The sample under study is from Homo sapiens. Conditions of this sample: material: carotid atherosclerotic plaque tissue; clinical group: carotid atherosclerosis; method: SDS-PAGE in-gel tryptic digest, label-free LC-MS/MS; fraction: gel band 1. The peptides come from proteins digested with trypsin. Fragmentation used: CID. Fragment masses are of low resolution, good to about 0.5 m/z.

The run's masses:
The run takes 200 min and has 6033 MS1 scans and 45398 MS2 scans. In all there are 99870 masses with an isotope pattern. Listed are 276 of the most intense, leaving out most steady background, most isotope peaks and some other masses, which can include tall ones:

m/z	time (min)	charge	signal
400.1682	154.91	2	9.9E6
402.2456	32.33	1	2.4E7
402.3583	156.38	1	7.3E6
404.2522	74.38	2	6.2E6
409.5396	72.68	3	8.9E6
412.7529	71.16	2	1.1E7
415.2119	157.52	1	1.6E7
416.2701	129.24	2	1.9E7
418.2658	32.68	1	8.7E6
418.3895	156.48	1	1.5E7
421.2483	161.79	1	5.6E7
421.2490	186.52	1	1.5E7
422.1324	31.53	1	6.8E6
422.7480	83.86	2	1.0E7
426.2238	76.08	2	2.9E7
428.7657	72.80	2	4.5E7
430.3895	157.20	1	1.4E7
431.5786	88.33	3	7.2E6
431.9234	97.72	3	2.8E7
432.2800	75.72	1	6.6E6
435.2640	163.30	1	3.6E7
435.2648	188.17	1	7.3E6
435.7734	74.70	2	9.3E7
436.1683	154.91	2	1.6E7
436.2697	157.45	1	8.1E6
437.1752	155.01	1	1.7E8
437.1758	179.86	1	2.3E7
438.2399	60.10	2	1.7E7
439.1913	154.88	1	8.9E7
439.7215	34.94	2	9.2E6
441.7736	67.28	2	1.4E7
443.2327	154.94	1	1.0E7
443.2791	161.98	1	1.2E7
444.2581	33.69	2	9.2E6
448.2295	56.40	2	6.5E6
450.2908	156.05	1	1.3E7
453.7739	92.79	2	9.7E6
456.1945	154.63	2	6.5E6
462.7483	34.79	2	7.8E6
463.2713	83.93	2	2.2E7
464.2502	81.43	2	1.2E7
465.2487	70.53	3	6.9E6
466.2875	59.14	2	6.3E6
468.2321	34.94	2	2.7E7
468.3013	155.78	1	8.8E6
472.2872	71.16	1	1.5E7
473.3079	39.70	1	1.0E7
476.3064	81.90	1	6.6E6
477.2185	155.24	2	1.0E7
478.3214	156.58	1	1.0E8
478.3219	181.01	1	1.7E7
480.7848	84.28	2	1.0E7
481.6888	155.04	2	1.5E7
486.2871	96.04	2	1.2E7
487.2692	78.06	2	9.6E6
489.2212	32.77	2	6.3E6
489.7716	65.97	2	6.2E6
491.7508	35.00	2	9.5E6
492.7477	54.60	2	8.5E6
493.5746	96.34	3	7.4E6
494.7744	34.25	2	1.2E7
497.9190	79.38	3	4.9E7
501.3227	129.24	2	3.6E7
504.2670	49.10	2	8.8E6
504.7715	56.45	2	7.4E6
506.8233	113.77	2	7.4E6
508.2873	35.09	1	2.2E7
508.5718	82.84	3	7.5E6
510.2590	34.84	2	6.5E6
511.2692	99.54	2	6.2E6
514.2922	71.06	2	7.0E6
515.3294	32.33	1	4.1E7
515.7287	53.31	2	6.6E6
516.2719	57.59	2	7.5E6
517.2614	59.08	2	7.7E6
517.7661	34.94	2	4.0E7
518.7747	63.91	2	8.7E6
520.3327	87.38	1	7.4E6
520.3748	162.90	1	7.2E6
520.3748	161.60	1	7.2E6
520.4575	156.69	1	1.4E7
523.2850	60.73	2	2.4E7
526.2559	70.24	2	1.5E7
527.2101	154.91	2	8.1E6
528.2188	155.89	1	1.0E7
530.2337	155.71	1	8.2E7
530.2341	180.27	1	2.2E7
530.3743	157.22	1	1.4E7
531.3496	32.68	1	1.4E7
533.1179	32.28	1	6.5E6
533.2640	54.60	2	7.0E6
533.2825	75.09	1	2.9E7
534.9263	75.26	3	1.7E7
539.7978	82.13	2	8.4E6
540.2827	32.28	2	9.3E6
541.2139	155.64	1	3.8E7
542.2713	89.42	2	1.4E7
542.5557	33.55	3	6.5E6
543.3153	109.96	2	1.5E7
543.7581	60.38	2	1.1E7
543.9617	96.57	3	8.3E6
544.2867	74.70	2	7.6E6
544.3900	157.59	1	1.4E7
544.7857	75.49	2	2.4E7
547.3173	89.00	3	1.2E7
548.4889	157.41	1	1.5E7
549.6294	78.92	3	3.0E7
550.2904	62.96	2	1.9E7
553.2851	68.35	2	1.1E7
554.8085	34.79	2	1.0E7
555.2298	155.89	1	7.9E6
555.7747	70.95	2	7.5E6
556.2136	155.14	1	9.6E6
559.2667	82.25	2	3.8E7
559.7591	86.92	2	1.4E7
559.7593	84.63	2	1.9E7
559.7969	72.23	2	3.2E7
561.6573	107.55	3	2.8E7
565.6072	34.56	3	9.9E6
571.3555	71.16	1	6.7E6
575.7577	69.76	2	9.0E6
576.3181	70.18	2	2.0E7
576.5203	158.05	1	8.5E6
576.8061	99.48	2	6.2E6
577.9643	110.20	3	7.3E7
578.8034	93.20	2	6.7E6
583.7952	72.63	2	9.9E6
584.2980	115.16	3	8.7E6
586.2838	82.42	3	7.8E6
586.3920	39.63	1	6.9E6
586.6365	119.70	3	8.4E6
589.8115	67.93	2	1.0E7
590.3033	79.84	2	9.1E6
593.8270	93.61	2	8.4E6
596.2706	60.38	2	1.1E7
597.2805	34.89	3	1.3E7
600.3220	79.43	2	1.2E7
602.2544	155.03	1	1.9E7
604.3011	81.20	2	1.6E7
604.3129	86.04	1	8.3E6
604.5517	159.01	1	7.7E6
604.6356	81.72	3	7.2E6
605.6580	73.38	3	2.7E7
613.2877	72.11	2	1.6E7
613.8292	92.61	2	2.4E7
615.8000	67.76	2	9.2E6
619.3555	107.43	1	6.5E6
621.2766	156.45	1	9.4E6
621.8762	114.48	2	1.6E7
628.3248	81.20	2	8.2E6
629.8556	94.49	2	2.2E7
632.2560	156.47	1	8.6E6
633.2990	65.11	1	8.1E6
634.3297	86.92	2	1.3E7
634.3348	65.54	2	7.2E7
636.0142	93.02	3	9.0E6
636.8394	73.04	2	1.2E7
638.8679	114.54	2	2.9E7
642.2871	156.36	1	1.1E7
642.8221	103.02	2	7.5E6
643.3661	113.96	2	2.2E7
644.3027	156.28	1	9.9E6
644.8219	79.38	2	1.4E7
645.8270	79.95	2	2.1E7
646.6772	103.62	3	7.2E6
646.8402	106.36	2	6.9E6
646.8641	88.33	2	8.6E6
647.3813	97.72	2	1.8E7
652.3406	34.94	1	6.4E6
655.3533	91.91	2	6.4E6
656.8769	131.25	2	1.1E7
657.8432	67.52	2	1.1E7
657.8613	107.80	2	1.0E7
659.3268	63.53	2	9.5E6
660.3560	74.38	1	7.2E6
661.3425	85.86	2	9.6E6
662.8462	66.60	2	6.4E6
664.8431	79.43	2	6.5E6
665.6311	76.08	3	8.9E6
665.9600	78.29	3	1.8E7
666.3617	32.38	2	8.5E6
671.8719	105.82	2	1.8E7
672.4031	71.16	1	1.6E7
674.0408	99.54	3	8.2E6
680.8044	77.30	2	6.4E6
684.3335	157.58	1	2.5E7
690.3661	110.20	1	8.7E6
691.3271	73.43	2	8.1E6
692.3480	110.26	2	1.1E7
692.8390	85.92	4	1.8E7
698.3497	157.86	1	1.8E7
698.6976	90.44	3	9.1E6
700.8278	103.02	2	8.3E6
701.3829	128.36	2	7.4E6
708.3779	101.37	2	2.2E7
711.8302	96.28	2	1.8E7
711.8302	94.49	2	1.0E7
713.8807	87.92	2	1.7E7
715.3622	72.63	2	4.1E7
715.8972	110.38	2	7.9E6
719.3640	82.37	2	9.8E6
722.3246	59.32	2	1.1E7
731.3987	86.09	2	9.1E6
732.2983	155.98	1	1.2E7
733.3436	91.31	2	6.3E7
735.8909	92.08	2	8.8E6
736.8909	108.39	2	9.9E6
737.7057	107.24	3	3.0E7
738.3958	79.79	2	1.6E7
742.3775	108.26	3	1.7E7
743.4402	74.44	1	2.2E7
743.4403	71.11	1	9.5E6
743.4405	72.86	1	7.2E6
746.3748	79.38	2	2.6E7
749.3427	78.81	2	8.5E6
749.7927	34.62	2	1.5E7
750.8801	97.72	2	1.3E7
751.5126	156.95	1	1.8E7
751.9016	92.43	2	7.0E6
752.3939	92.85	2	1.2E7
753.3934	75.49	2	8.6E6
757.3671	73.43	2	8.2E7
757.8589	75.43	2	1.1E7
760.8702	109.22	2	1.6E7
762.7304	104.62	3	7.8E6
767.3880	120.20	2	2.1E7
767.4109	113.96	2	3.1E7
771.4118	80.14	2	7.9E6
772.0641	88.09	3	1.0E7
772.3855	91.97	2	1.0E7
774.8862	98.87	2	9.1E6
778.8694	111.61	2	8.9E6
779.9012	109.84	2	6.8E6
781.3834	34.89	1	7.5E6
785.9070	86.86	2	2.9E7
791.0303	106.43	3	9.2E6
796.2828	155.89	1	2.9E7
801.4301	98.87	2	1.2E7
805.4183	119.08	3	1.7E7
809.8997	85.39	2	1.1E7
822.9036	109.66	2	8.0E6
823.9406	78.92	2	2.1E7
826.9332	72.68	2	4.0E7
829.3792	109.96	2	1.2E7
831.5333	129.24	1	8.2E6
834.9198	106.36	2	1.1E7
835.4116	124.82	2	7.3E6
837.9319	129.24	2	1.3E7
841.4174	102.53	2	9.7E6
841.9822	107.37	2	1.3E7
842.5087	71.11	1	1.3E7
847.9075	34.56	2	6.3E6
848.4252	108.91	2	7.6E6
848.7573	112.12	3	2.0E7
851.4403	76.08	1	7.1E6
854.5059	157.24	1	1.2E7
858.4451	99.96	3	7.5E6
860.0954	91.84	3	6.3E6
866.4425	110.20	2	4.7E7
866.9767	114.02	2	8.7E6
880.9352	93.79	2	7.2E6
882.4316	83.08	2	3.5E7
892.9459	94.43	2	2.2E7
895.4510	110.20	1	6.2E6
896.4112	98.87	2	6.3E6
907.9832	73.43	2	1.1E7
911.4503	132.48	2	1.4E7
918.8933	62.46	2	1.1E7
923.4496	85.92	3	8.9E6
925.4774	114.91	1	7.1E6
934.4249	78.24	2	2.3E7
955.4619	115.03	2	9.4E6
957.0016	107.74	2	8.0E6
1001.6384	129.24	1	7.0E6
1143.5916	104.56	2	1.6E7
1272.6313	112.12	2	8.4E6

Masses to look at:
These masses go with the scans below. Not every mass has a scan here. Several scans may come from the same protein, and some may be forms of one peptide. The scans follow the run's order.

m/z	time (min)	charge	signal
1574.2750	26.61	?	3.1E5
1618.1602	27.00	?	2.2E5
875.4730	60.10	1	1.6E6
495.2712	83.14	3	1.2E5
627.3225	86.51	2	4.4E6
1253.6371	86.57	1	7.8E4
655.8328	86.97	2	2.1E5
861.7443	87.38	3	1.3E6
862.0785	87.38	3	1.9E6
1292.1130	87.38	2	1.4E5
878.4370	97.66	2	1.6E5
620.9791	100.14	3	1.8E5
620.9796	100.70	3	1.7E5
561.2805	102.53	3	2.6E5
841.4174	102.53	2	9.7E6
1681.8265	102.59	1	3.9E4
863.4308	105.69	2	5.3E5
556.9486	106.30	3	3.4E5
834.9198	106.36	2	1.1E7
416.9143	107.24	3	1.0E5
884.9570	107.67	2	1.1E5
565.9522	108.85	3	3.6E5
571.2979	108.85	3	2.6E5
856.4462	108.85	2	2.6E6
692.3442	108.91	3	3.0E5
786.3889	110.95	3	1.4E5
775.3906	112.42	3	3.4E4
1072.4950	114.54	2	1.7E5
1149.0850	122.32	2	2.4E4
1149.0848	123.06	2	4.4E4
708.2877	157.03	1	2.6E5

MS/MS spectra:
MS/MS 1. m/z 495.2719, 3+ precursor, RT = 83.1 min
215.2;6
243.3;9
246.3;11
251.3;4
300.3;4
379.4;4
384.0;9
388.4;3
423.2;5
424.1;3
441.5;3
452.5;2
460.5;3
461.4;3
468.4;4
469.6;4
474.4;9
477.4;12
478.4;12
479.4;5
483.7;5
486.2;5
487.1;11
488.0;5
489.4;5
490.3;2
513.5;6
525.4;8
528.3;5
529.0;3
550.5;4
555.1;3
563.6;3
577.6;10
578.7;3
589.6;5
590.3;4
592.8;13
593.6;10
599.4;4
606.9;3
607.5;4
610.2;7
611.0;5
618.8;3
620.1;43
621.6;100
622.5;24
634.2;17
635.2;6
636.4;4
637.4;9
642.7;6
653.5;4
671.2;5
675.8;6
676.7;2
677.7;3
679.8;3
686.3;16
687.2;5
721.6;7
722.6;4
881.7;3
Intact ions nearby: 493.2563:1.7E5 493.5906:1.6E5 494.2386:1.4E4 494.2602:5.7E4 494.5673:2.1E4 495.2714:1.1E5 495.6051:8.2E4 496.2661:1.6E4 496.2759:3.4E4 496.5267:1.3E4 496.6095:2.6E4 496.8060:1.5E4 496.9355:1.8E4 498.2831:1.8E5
Fragment assignments: 246.3 (y2); 474.4 (y4); 379.4 (y7++); 592.8 (y10++); 621.6 (y11++); 686.3 (y12++); 243.3 (b2); 300.3 (b3); 486.2 (b4); 599.4 (b5); 881.7 (b8); 620.1 (b11++); 384.0 (b7-H2O++); 215.2 (a2)
Peptide: LEGE[Carbamidomethyl]LKGPELDVK
Confidence in the match: 40%
Other contenders: LEGELKGPE[Carbamidomethyl]LDVK, probability 15%; LEGELKGPELD[Carbamidomethyl]VK, probability 15%; none of these, probability 30%

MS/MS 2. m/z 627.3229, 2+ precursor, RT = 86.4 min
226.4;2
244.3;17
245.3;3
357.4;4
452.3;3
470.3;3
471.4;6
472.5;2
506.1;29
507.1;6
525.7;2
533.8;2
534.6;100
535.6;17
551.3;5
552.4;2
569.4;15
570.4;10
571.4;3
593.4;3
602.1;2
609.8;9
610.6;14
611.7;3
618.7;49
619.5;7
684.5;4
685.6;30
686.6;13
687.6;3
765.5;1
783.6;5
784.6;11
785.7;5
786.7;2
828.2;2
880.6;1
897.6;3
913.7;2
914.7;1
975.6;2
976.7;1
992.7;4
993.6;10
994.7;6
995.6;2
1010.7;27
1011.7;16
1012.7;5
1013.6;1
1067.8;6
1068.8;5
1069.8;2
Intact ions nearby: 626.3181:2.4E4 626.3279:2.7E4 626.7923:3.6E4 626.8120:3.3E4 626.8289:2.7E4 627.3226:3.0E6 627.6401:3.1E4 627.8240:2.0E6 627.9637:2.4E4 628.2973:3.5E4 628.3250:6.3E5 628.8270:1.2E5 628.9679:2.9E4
Fragment assignments: 357.4 (y3); 471.4 (y4); 685.6 (y6); 784.6 (y7); 506.1 (y9++); 1067.8 (y10); 534.6 (y10++); 470.3 (b5); 569.4 (b6); 684.5 (b7); 783.6 (b8); 897.6 (b9); 452.3 (b5-H2O); 551.3 (b6-H2O); 765.5 (b8-H2O); 880.6 (b9-NH3); 244.3 (b3 or y2); 993.6 (b10-NH3 or y9-NH3); 1010.7 (y9 or b10); 618.7 (prec-H2O++); 472.5 (y4 iso1); 552.4 (b6-H2O iso1); 686.6 (y6 iso1); 785.7 (y7 iso1); 1068.8 (y10 iso1)
Peptide: GEGPEVDVNLPK
Confidence in the match: 99%
Other contenders: none close

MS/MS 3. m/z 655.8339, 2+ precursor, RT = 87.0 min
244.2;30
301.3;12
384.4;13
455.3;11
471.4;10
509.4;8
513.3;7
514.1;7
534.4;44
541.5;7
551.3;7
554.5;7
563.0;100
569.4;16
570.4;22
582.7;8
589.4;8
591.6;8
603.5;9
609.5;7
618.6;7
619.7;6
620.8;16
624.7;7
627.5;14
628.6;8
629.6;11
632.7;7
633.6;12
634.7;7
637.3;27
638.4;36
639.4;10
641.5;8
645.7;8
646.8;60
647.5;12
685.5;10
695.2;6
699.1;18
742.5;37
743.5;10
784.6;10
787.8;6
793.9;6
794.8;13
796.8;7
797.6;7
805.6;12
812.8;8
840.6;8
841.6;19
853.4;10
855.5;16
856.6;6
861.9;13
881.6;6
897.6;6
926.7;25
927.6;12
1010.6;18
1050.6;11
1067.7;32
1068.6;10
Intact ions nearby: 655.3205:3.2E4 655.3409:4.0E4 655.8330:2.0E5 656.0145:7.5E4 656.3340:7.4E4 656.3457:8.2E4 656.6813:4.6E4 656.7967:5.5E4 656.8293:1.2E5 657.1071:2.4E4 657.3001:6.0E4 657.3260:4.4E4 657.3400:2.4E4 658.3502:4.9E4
Against scan 2, the neutral mass is about 57.02 Da heavier. Recurring here: that scan's b6 and y4. Shifted by that mass, divided by the ion's charge: that scan's b8 to 840.6, y6 to 742.5, y7 to 841.6, y9++ to 534.4, y10++ to 563.0.
Fragment assignments: 471.4 (y4); 570.4 (y5); 742.5 (y6); 841.6 (y7); 1067.7 (y9); 534.4 (y9++); 563.0 (y10++); 627.5 (y11++); 569.4 (b6); 840.6 (b8); 551.3 (b6-H2O); 244.2 (y2 or b3); 1050.6 (b10-NH3 or y9-NH3); 646.8 (prec-H2O++); 743.5 (y6 iso1); 1068.6 (y9 iso1)
Peptide: GEGPEVD[Carbamidomethyl]VNLPK
Confidence in the match: 70%
Other contenders: none of these, probability 30%

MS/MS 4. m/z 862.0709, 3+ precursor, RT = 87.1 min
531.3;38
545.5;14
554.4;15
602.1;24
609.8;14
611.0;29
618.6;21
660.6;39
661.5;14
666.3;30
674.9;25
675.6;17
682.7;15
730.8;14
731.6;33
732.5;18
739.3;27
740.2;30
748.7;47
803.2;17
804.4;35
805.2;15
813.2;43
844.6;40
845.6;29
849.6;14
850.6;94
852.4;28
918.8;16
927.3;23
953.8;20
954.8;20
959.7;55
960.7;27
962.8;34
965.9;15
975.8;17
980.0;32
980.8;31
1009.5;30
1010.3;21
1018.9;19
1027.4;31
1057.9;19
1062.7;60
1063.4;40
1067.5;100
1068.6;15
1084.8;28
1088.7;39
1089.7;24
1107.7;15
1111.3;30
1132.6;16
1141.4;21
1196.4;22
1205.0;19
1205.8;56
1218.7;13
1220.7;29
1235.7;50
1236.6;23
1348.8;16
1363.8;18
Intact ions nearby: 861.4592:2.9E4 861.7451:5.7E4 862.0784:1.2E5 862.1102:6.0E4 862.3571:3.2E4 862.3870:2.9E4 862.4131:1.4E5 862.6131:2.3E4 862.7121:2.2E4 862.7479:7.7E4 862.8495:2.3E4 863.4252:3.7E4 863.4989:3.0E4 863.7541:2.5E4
Fragment assignments: 531.3 (y4); 660.6 (y5); 731.6 (y6); 1107.7 (b10); 554.4 (b10++); 1220.7 (b11); 611.0 (b11++); 1348.8 (b12); 674.9 (b12++); 748.7 (b13++); 813.2 (b14++); 962.8 (b17++); 1027.4 (b18++); 1205.8 (b21++); 1218.7 (y10-H2O); 602.1 (b11-H2O++); 545.5 (y9++ or b10-H2O++); 661.5 (y5 iso1); 732.5 (y6 iso1)
Peptide: GTQLHEANQQLQFEN[Deamidated]NAEDLQR
Confidence in the match: 30%
Other contenders: GTQLHEAN[Deamidated]QQLQFENNAEDLQR, probability 30%; GTQLHEANQQLQ[Deamidated]FENNAEDLQR, probability 10%; GTQLHEANQQLQFENN[Deamidated]AEDLQR, probability 5%; none of these, probability 25%

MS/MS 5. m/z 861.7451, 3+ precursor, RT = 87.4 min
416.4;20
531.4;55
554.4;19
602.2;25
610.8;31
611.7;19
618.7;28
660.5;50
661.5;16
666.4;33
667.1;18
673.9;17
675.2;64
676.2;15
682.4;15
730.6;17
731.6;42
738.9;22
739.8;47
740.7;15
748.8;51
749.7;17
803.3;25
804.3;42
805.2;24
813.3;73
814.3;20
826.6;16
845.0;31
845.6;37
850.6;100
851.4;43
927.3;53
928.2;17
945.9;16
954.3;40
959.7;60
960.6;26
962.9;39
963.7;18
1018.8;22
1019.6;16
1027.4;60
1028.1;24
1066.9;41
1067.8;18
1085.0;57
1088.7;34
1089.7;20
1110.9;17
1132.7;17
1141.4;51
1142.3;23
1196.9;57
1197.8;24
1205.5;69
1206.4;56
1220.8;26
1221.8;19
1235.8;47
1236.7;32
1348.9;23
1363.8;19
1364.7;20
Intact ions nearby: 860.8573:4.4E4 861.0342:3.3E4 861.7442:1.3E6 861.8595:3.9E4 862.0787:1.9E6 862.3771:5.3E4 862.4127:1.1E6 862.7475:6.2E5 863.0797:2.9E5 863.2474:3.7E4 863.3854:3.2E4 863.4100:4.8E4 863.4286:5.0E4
Fragment assignments: 416.4 (y3); 531.4 (y4); 660.5 (y5); 731.6 (y6); 845.6 (y7); 1088.7 (y9); 1235.8 (y10); 618.7 (y10++); 1363.8 (y11); 682.4 (y11++); 738.9 (y12++); 803.3 (y13++); 666.4 (b6); 554.4 (b10++); 1220.8 (b11); 610.8 (b11++); 1348.9 (b12); 675.2 (b12++); 748.8 (b13++); 813.3 (b14++); 927.3 (b16++); 962.9 (b17++); 1027.4 (b18++); 1085.0 (b19++); 1141.4 (b20++); 1205.5 (b21++); 602.2 (b11-H2O++); 959.7 (y8 or y16++); 661.5 (y5 iso1); 1221.8 (b11 iso1); 1236.7 (y10 iso1); 1364.7 (y11 iso1)
Peptide: GTQLHEANQQLQFENNAEDLQR
Confidence in the match: 99%
Other contenders: none close

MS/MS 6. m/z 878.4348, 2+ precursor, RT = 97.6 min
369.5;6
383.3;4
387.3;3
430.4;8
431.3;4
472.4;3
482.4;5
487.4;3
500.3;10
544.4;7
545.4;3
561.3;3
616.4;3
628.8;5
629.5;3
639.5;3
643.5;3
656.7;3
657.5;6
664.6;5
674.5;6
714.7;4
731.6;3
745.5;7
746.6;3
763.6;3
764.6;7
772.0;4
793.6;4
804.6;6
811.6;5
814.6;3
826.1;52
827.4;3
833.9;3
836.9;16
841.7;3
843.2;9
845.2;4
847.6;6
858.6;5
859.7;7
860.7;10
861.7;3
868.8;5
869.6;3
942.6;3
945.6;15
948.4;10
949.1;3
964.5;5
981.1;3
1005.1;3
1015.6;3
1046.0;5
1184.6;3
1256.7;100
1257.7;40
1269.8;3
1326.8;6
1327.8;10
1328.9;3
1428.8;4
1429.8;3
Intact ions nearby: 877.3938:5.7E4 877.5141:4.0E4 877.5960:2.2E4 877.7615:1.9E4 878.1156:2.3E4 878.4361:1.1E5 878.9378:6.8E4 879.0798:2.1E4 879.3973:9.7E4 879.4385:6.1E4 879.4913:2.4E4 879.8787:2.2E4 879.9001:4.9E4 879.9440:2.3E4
Fragment assignments: 430.4 (y4); 616.4 (y5); 745.5 (y6); 858.6 (y7); 945.6 (y8); 1256.7 (y11); 1327.8 (y12); 1428.8 (y13); 764.6 (y14++); 500.3 (b5); 811.6 (b8); 1326.8 (b12); 482.4 (b5-H2O); 793.6 (b8-H2O); 472.4 (a5); 746.6 (y6 iso1); 1257.7 (y11 iso1); 1328.9 (y12 iso1); 1429.8 (y13 iso1)
Peptide: IDVTAPDVSIEE[Carbamidomethyl]PEGK
Confidence in the match: 45%
Other contenders: IDVTAPDVSIEEPE[Carbamidomethyl]GK, probability 15%; IDVTAPDVSIE[Carbamidomethyl]EPEGK, probability 10%; none of these, probability 30%

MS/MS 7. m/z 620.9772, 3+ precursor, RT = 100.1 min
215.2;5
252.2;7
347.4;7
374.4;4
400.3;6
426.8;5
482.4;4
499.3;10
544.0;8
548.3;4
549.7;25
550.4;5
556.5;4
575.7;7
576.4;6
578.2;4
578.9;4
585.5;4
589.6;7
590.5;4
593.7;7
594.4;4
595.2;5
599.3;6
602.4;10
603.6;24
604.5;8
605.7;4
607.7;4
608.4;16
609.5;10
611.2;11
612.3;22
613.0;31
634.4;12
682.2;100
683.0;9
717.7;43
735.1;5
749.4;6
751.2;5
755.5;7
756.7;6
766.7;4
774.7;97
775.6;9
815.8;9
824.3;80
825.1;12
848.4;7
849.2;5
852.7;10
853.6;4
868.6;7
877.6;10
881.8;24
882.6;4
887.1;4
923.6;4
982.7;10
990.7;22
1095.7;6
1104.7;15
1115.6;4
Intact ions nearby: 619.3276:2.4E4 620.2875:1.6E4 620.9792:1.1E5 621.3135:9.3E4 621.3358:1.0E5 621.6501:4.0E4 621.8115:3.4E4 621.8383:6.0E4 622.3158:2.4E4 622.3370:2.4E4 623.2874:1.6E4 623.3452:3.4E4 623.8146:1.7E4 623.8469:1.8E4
Fragment assignments: 755.5 (y5); 852.7 (y6); 923.6 (y7); 575.7 (y9++); 682.2 (y11++); 717.7 (y12++); 774.7 (y13++); 824.3 (y14++); 549.7 (y14+++); 881.8 (y15++); 215.2 (b2); 499.3 (b5); 611.2 (b12++); 578.2 (b6-H2O); 602.4 (b12-H2O++); 853.6 (y6 iso1)
Peptide: VDVNAPDVQAPDWH[Carbamidomethyl]LK
Confidence in the match: 45%
Other contenders: VDVNAPDVQAPD[Carbamidomethyl]WHLK, probability 30%; none of these, probability 25%

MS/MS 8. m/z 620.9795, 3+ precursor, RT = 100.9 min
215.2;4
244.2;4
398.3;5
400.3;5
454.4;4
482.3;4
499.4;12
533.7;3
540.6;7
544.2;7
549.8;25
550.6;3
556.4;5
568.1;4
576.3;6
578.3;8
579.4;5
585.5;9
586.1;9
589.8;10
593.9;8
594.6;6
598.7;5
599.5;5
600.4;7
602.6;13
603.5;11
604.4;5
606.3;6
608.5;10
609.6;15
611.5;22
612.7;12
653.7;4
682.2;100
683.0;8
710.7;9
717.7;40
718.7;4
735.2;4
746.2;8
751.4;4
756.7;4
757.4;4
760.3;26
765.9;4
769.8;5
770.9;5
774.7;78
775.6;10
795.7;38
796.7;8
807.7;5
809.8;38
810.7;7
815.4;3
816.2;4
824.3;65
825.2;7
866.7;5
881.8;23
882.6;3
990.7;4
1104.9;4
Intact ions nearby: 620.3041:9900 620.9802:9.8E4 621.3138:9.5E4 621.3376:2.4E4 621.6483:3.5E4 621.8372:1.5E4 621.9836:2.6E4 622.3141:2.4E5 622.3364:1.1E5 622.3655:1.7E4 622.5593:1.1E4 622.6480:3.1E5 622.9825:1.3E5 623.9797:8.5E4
Fragment assignments: no assignments
Peptide: none found

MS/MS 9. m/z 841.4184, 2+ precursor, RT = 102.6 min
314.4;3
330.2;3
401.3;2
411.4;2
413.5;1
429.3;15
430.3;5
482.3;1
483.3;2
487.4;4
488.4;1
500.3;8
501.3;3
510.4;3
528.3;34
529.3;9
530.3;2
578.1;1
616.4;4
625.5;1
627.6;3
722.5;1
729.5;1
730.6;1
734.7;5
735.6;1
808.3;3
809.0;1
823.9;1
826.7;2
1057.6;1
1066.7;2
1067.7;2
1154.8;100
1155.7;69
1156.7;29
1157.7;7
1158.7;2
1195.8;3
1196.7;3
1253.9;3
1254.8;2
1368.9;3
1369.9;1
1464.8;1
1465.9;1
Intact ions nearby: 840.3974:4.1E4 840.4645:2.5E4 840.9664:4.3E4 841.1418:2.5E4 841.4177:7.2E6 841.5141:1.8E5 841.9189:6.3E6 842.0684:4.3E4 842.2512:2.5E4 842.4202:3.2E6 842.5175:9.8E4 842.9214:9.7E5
Fragment assignments: 430.3 (y4); 487.4 (y5); 616.4 (y6); 729.5 (y7); 1154.8 (y11); 1253.9 (y12); 627.6 (y12++); 1368.9 (y13); 734.7 (y14++); 314.4 (b3); 429.3 (b4); 528.3 (b5); 625.5 (b6); 1195.8 (b11); 1464.8 (b14); 411.4 (b4-H2O); 510.4 (b5-H2O); 722.5 (b7-H2O); 500.3 (a5); 488.4 (y5 iso1); 529.3 (b5 iso1); 1155.7 (y11 iso1); 1196.7 (b11 iso1); 1254.8 (y12 iso1); 1369.9 (y13 iso1); 1465.9 (b14 iso1)
Peptide: VDVDVPDVNIEGPDAK
Confidence in the match: 99%
Other contenders: none close

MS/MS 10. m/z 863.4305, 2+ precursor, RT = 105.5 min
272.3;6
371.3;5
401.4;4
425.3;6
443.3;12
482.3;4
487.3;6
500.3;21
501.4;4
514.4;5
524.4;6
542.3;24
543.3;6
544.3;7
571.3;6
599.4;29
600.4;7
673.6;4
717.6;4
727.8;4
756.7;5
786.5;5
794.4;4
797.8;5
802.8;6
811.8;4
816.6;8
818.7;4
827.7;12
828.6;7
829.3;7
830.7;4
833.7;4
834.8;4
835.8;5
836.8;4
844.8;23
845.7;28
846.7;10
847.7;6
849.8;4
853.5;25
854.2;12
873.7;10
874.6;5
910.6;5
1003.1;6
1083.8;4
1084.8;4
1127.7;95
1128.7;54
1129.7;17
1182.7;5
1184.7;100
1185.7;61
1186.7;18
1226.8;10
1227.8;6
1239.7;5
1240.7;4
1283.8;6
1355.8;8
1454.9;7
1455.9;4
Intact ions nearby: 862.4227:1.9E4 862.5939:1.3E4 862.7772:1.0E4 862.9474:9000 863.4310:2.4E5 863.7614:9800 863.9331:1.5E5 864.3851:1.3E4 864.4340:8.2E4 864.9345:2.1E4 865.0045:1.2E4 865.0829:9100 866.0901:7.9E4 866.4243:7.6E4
Fragment assignments: 487.3 (y4); 544.3 (y5); 786.5 (y7); 873.7 (y8); 1184.7 (y11); 1283.8 (y12); 443.3 (b4); 542.3 (b5); 853.5 (b8); 1182.7 (b11); 1239.7 (b12); 425.3 (b4-H2O); 524.4 (b5-H2O); 514.4 (a5); 854.2 (prec-H2O++); 543.3 (b5 iso1); 874.6 (y8 iso1); 1185.7 (y11 iso1); 1240.7 (b12 iso1)
Peptide: VDVEVPDVSLEGPE[Carbamidomethyl]GK
Confidence in the match: 70%
Other contenders: none of these, probability 30%

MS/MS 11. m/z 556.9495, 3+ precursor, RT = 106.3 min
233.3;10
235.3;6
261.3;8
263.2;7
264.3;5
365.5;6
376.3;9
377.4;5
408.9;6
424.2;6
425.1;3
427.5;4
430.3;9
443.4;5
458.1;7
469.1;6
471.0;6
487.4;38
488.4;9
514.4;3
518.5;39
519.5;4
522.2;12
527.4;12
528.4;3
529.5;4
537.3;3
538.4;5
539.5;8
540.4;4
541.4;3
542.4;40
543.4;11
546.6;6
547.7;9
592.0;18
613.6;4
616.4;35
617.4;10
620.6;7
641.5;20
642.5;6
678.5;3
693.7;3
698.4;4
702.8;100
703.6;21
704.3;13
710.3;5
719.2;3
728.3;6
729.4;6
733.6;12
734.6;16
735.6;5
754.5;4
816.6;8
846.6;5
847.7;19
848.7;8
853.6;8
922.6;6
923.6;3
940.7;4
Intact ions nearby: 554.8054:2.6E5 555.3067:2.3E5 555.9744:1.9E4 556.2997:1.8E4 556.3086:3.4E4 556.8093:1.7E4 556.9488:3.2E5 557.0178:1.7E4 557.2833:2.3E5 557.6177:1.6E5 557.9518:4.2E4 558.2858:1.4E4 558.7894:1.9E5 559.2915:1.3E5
Fragment assignments: 430.3 (y4); 487.4 (y5); 616.4 (y6); 816.6 (y8); 408.9 (y8++); 678.5 (y13++); 443.4 (b4); 542.4 (b5); 754.5 (b7); 853.6 (b8); 427.5 (b8++); 471.0 (b9++); 527.4 (b10++); 592.0 (b11++); 733.6 (b14++); 922.6 (b9-H2O); 518.5 (b10-H2O++); 488.4 (y5 iso1); 543.4 (b5 iso1); 617.4 (y6 iso1); 923.6 (b9-H2O iso1)
Peptide: VDVEVPDVSLEGPEGK
Confidence in the match: 99%
Other contenders: none close

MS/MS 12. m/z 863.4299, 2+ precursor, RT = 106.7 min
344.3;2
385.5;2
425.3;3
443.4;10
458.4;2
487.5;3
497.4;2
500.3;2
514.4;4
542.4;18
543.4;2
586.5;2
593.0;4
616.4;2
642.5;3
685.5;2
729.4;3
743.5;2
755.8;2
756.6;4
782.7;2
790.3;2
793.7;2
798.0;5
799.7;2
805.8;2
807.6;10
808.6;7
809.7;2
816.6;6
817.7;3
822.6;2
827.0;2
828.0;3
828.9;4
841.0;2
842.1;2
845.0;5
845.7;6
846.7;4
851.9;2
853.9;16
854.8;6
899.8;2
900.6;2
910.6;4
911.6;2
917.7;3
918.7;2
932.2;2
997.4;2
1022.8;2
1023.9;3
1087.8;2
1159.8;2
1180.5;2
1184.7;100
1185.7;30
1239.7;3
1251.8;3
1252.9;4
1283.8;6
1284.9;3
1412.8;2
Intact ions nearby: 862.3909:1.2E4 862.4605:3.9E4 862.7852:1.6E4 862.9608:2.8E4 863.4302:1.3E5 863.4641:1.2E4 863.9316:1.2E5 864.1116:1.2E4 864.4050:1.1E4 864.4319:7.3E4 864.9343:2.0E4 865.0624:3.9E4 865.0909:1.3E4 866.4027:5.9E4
Compared with scan 11, the neutral mass is about 57.02 Da heavier. Shared peaks include that scan's b4, b5, y5, y6 and y8. Shifted by that mass: that scan's b8 to 910.6.
Fragment assignments: 487.5 (y5); 616.4 (y6); 729.4 (y7); 816.6 (y8); 1184.7 (y11); 593.0 (y11++); 1283.8 (y12); 642.5 (y12++); 1412.8 (y13); 756.6 (y14++); 443.4 (b4); 542.4 (b5); 910.6 (b8); 1239.7 (b11); 425.3 (b4-H2O); 514.4 (a5); 853.9 (prec-H2O++); 543.4 (b5 iso1); 817.7 (y8 iso1); 911.6 (b8 iso1); 1185.7 (y11 iso1); 1284.9 (y12 iso1)
Peptide: VDVEVPD[Carbamidomethyl]VSLEGPEGK
Confidence in the match: 90%
Other contenders: none close

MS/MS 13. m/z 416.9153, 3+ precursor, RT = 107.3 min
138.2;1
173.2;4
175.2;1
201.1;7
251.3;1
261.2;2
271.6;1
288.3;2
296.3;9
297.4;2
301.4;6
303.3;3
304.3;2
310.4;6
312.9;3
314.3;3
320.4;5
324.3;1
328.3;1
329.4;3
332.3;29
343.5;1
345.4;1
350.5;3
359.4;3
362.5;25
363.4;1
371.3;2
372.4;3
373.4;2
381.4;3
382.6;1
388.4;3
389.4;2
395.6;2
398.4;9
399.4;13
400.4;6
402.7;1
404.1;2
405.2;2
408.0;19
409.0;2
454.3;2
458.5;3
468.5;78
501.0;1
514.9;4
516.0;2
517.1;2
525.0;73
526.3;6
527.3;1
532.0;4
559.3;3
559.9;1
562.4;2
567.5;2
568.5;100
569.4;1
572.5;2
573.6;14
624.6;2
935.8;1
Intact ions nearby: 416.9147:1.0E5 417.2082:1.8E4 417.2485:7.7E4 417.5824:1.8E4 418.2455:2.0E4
Fragment assignments: 567.5 (y4); 362.5 (y6++); 468.5 (y8++); 525.0 (y9++); 568.5 (y10++); 201.1 (b2); 314.3 (b3); 398.4 (b8++); 296.3 (b3-H2O); 173.2 (a2)
Peptide: ISIPDVGLH[Carbamidomethyl]LK
Confidence in the match: 70%
Other contenders: none of these, probability 30%

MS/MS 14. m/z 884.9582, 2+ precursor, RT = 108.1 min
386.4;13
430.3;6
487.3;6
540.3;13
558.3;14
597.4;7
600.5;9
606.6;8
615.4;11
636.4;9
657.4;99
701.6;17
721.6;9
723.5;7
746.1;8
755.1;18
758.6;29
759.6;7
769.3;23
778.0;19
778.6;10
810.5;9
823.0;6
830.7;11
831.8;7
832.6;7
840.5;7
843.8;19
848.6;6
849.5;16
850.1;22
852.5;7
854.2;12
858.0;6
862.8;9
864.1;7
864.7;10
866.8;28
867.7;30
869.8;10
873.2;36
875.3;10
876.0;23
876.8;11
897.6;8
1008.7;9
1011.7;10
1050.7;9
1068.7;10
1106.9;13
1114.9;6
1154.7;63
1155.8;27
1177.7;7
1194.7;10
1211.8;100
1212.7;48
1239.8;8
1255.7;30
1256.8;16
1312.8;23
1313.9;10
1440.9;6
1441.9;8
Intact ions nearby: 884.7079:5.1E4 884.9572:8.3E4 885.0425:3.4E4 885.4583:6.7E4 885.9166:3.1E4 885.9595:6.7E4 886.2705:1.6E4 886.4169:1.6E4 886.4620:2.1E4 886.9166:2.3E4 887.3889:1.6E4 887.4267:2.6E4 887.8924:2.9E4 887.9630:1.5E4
Fragment assignments: no assignments
Peptide: unidentified

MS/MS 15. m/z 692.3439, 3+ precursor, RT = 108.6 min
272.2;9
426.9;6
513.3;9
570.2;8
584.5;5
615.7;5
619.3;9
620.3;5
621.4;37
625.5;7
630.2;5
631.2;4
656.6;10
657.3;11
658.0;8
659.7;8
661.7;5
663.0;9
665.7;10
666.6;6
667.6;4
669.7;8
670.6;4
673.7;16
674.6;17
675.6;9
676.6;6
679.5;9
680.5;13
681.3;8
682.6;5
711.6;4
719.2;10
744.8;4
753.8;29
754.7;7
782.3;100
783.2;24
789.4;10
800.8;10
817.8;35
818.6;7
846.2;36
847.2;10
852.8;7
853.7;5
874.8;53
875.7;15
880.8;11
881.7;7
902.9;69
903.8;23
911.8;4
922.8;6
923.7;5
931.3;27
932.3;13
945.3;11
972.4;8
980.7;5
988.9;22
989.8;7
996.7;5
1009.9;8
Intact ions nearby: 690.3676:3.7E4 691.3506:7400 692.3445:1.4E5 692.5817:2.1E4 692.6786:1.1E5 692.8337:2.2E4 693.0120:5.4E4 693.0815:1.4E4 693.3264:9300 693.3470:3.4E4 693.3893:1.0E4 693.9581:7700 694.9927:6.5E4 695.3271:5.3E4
Fragment assignments: 753.8 (y13++); 789.4 (y14++); 846.2 (y15++); 902.9 (y16++); 988.9 (y17++); 659.7 (y17+++); 272.2 (b2); 570.2 (b5); 782.3 (b7); 680.5 (b13-H2O++ or y5-H2O); 783.2 (b7 iso1)
Peptide: VD[Carbamidomethyl]INAPDVDVQGPDWHLK
Confidence in the match: 40%
Other contenders: VDINAPDVD[Carbamidomethyl]VQGPDWHLK, probability 35%; none of these, probability 25%

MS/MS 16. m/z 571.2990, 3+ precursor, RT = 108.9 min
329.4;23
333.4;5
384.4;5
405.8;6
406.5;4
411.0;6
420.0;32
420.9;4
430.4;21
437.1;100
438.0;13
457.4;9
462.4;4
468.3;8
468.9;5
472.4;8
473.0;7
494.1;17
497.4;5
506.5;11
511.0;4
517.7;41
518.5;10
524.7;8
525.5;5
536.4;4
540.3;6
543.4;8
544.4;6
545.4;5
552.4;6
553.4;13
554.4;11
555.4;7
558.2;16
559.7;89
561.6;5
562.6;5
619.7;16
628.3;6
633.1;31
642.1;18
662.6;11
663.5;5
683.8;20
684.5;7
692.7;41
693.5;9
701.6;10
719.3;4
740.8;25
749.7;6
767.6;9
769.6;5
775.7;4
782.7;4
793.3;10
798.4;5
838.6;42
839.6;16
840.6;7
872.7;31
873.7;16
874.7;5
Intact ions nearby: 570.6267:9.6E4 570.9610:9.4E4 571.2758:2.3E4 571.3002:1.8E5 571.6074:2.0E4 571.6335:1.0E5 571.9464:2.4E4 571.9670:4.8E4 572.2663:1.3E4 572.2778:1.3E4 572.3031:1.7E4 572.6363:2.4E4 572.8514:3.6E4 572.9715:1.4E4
Fragment assignments: 329.4 (y3); 430.4 (y4); 543.4 (y5); 701.6 (y7); 472.4 (y9++); 749.7 (y14++); 457.4 (b4); 558.2 (b5); 506.5 (b9++); 642.1 (b12++); 692.7 (b13++); 619.7 (y12-H2O++); 633.1 (b12-H2O++)
Peptide: VDIETPNLEGTLTGPR
Confidence in the match: 99%
Other contenders: none close

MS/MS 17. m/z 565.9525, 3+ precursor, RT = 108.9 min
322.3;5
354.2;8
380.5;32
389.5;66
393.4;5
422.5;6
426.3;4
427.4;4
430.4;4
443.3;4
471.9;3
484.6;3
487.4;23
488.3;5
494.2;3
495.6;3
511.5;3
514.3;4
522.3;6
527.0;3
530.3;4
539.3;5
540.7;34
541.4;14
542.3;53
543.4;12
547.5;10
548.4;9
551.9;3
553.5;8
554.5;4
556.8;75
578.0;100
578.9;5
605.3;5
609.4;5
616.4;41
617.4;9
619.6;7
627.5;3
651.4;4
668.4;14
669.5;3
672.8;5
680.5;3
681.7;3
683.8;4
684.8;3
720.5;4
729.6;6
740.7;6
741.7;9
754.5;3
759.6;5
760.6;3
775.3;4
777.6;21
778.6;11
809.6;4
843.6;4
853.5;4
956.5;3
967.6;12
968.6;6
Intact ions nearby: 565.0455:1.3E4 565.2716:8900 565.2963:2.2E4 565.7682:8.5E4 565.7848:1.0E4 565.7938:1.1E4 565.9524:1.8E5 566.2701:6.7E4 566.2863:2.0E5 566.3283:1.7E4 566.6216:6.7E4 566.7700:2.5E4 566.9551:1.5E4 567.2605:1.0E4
Fragment assignments: no assignments
Peptide: no confident match

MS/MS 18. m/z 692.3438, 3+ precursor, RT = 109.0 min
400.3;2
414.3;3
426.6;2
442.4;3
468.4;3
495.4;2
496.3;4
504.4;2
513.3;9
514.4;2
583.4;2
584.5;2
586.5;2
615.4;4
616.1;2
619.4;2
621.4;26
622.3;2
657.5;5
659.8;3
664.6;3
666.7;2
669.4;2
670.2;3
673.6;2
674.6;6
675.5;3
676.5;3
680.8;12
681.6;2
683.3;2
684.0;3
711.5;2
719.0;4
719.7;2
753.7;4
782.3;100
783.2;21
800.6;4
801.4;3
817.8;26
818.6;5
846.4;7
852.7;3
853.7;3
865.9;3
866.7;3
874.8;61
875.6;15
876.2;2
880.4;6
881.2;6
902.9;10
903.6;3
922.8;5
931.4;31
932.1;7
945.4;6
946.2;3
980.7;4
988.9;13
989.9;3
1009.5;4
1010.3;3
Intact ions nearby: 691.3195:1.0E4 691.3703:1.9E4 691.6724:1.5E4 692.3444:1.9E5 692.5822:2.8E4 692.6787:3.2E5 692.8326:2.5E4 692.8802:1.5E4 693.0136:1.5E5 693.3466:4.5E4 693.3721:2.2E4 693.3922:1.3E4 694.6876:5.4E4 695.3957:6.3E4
Fragment assignments: 782.3 (y13++); 817.8 (y14++); 874.8 (y15++); 931.4 (y16++); 621.4 (y16+++); 988.9 (y17++); 513.3 (b5); 680.8 (b13-H2O++ or b13-NH3++); 514.4 (b5 iso1)
Peptide: VDINAPDVD[Carbamidomethyl]VQGPDWHLK
Confidence in the match: 55%
Other contenders: VDINAPDVDVQGPD[Carbamidomethyl]WHLK, probability 10%; none of these, probability 35%

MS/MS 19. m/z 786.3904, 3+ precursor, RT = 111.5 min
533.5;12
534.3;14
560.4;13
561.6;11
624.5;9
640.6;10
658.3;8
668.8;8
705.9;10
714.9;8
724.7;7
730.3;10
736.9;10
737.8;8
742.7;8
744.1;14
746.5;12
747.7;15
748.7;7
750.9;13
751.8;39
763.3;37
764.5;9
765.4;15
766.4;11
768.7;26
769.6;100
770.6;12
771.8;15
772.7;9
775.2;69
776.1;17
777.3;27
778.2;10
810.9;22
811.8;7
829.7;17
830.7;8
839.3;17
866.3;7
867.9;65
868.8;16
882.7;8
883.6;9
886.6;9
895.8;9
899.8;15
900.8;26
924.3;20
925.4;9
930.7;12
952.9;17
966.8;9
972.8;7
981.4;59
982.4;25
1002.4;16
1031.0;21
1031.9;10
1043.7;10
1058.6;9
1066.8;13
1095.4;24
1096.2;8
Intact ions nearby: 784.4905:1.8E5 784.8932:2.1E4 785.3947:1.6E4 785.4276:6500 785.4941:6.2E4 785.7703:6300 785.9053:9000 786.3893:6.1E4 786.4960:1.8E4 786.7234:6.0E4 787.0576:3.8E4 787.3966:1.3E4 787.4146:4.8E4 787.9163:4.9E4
Fragment assignments: 560.4 (y4); 668.8 (y11++); 775.2 (y13++); 867.9 (y15++); 924.3 (y16++); 981.4 (y17++); 1095.4 (y19++); 624.5 (b6); 658.3 (y5-NH3)
Peptide: APEVNLNAPDVD[Carbamidomethyl]VHGPDWNLK
Confidence in the match: 30%
Other contenders: APEVNLNAPDVDVHGPD[Carbamidomethyl]WNLK, probability 15%; APEVNLNAPD[Carbamidomethyl]VDVHGPDWNLK, probability 10%; APEVNLNAPDVDVH[Carbamidomethyl]GPDWNLK, probability 10%; none of these, probability 35%

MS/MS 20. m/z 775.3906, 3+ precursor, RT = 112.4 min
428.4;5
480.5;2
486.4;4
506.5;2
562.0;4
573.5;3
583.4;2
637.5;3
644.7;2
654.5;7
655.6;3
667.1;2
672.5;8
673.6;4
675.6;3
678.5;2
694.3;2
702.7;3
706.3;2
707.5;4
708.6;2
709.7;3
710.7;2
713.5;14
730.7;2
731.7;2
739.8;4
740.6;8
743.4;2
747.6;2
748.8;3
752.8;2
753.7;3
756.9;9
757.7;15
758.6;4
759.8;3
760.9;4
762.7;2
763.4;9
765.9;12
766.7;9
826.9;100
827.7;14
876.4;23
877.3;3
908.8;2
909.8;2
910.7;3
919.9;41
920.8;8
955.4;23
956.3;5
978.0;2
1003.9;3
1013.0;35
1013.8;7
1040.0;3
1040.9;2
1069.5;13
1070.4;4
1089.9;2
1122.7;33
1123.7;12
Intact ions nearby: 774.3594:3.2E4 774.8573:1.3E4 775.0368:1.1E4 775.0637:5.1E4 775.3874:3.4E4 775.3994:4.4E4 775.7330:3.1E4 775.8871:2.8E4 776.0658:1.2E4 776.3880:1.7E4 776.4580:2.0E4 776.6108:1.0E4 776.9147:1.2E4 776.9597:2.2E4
Fragment assignments: 743.4 (y7); 826.9 (y15++); 876.4 (y16++); 919.9 (y17++); 1069.5 (y20++); 756.9 (y21+++); 486.4 (b5); 573.5 (b6); 672.5 (b7); 1089.9 (b21++); 654.5 (b7-H2O); 1122.7 (b11-H2O); 1013.0 (y19++ or y9); 655.6 (b7-H2O iso1); 673.6 (b7 iso1); 1123.7 (b11-H2O iso1)
Peptide: GEIDASVPELEGDLRGPQ[Deamidated]VDVK
Confidence in the match: 35%
Other contenders: none of these, probability 65%

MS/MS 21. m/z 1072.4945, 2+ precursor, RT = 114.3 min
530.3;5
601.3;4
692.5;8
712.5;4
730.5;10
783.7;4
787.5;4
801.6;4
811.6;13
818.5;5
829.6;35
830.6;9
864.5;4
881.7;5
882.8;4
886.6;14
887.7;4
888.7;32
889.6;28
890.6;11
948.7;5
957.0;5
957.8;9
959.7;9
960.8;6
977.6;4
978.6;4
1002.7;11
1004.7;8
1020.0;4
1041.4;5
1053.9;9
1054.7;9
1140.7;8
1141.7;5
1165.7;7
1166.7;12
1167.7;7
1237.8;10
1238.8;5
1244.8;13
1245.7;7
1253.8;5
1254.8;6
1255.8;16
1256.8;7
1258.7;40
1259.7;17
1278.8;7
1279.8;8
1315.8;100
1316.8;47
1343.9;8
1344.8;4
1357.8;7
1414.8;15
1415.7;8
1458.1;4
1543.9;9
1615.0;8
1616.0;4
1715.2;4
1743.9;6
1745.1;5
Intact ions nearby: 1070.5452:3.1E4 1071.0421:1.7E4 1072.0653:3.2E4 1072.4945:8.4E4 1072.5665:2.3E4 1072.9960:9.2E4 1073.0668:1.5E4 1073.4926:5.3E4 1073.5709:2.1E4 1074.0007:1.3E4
Fragment assignments: 889.6 (y7); 1004.7 (y8); 1315.8 (y11); 1414.8 (y12); 1543.9 (y13); 1615.0 (y14); 1743.9 (y15); 530.3 (b5); 730.5 (b7); 829.6 (b8); 1140.7 (b11); 1255.8 (b12); 712.5 (b7-H2O); 811.6 (b8-H2O); 1237.8 (b12-H2O); 801.6 (a8); 830.6 (b8 iso1); 890.6 (y7 iso1); 1141.7 (b11 iso1); 1238.8 (b12-H2O iso1); 1256.8 (b12 iso1); 1316.8 (y11 iso1); 1415.7 (y12 iso1); 1616.0 (y14 iso1); 1745.1 (y15 iso1)
Peptide: GPFVEAEVPDVDLE[Carbamidomethyl]C[Carbamidomethyl]PDAK
Confidence in the match: 50%
Other contenders: GPFVEAEVPDVDLEC[Carbamidomethyl]PD[Carbamidomethyl]AK, probability 20%; none of these, probability 30%

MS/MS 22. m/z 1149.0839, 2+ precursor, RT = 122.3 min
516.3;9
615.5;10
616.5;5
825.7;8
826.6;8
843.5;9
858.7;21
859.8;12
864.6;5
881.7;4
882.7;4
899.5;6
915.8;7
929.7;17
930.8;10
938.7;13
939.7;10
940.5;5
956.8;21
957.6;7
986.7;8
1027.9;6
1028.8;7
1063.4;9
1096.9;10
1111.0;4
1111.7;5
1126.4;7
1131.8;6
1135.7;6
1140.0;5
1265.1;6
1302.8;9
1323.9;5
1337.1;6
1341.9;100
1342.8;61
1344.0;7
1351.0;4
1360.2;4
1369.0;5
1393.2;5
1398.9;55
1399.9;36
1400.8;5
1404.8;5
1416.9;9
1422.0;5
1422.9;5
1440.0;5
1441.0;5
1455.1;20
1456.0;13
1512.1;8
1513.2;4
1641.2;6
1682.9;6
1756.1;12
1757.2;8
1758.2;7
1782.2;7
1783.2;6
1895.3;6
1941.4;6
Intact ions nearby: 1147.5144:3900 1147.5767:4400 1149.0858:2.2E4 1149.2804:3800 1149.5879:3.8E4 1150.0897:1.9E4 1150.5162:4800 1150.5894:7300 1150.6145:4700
Fragment assignments: 516.3 (y4); 615.5 (y5); 858.7 (y8); 929.7 (y9); 1028.8 (y10); 1341.9 (y13); 1455.1 (y14); 1641.2 (y15); 1756.1 (y16); 1027.9 (y19++); 1063.4 (y20++); 843.5 (b8); 956.8 (b9); 1369.0 (b13); 1440.0 (b14); 1682.9 (b17); 1782.2 (b18); 1895.3 (b19); 1323.9 (y13-H2O); 825.7 (b8-H2O); 826.6 (b8-NH3); 938.7 (b9-H2O); 1351.0 (b13-H2O); 1422.0 (b14-H2O); 1422.9 (b14-NH3); 616.5 (y5 iso1); 859.8 (y8 iso1); 930.8 (y9 iso1); 957.6 (b9 iso1); 1342.8 (y13 iso1); 1441.0 (b14 iso1); 1456.0 (y14 iso1); 1757.2 (y16 iso1); 1783.2 (b18 iso1)
Peptide: TAAINADE[Carbamidomethyl]LPTDVAGGEVLLDR
Confidence in the match: 55%
Other contenders: TAAINAD[Carbamidomethyl]ELPTDVAGGEVLLDR, probability 35%

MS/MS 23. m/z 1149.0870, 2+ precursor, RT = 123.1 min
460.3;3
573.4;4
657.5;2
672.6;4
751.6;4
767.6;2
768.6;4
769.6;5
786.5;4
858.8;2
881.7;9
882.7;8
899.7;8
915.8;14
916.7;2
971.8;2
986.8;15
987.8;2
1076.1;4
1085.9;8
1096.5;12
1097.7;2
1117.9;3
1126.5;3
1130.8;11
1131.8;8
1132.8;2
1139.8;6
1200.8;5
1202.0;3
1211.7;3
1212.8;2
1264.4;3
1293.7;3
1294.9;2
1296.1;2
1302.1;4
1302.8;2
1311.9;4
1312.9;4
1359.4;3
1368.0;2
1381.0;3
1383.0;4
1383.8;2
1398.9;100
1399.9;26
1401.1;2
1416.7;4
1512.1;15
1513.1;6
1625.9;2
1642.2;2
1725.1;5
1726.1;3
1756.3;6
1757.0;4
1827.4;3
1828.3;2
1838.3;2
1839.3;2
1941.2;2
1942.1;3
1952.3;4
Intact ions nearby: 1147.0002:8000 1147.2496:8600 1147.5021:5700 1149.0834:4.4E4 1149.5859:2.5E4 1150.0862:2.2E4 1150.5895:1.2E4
Fragment assignments: 672.6 (y5); 858.8 (y7); 915.8 (y8); 986.8 (y9); 1085.9 (y10); 1200.8 (y11); 1398.9 (y13); 1512.1 (y14); 1756.3 (y16); 1941.2 (y18); 657.5 (b7); 786.5 (b8); 899.7 (b9); 1311.9 (b13); 1383.0 (b14); 1625.9 (b17); 1725.1 (b18); 1838.3 (b19); 1381.0 (y13-H2O); 768.6 (b8-H2O); 769.6 (b8-NH3); 881.7 (b9-H2O); 916.7 (y8 iso1); 987.8 (y9 iso1); 1202.0 (y11 iso1); 1312.9 (b13 iso1); 1383.8 (b14 iso1); 1399.9 (y13 iso1); 1513.1 (y14 iso1); 1726.1 (b18 iso1); 1839.3 (b19 iso1); 1942.1 (y18 iso1)
Peptide: TAAINADELPTDVAGGEVLLD[Carbamidomethyl]R
Confidence in the match: 70%
Other contenders: none of these, probability 30%

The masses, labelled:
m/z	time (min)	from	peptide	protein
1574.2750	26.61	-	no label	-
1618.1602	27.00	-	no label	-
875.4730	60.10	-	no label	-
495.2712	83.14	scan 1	LEGE[Carbamidomethyl]LKGPELDVK (only a guess)	AHNAK, if the peptide is right
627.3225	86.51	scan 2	GEGPEVDVNLPK	AHNAK
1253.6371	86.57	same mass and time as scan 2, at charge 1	GEGPEVDVNLPK	AHNAK
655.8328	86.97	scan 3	GEGPEVD[Carbamidomethyl]VNLPK (uncertain)	AHNAK, if the peptide is right
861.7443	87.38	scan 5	GTQLHEANQQLQFENNAEDLQR	SPTA1
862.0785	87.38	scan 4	GTQLHEANQQLQFEN[Deamidated]NAEDLQR (only a guess)	SPTA1, if the peptide is right
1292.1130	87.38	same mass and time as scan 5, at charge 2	GTQLHEANQQLQFENNAEDLQR	SPTA1
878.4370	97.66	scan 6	IDVTAPDVSIEE[Carbamidomethyl]PEGK (only a guess)	AHNAK, if the peptide is right
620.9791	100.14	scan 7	VDVNAPDVQAPDWH[Carbamidomethyl]LK (only a guess)	AHNAK, if the peptide is right
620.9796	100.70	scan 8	no label	-
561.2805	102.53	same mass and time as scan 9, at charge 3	VDVDVPDVNIEGPDAK	AHNAK
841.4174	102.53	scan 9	VDVDVPDVNIEGPDAK	AHNAK
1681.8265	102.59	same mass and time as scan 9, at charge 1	VDVDVPDVNIEGPDAK	AHNAK
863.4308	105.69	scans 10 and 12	VDVEVPD[Carbamidomethyl]VSLEGPEGK	AHNAK
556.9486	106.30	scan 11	VDVEVPDVSLEGPEGK	AHNAK
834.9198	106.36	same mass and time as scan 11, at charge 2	VDVEVPDVSLEGPEGK	AHNAK
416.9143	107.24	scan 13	ISIPDVGLH[Carbamidomethyl]LK (uncertain)	AHNAK, if the peptide is right
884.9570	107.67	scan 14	no label	-
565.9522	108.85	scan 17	no label	-
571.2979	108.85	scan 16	VDIETPNLEGTLTGPR	AHNAK
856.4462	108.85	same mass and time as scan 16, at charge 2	VDIETPNLEGTLTGPR	AHNAK
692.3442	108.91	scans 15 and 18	VDINAPDVD[Carbamidomethyl]VQGPDWHLK (uncertain)	AHNAK, if the peptide is right
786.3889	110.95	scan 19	APEVNLNAPDVD[Carbamidomethyl]VHGPDWNLK (only a guess)	AHNAK, if the peptide is right
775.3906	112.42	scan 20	GEIDASVPELEGDLRGPQ[Deamidated]VDVK (only a guess)	AHNAK, if the peptide is right
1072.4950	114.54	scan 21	GPFVEAEVPDVDLE[Carbamidomethyl]C[Carbamidomethyl]PDAK (uncertain)	AHNAK, if the peptide is right
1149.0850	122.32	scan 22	TAAINADE[Carbamidomethyl]LPTDVAGGEVLLDR (site uncertain)	SPTA1
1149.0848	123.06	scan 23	TAAINADELPTDVAGGEVLLD[Carbamidomethyl]R (uncertain)	SPTA1, if the peptide is right
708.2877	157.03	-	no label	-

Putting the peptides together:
- Scans 2, 9, 11, 12 and 16: 4 peptides of Neuroblast differentiation-associated protein AHNAK (AHNAK, Q09666). These scans cover residues 541-556, 1141-1152, 1290-1305 and 3186-3201 of its 5890 residues. Scans 1, 3, 6, 7, 10, 13, 15, 18, 19, 20 and 21 may belong here too.
- Scans 5 and 22: 2 peptides of Spectrin alpha chain, erythrocytic 1 (SPTA1, P02549). These scans cover residues 390-411 and 680-701 of its 2419 residues. Scans 4 and 23 may belong here too.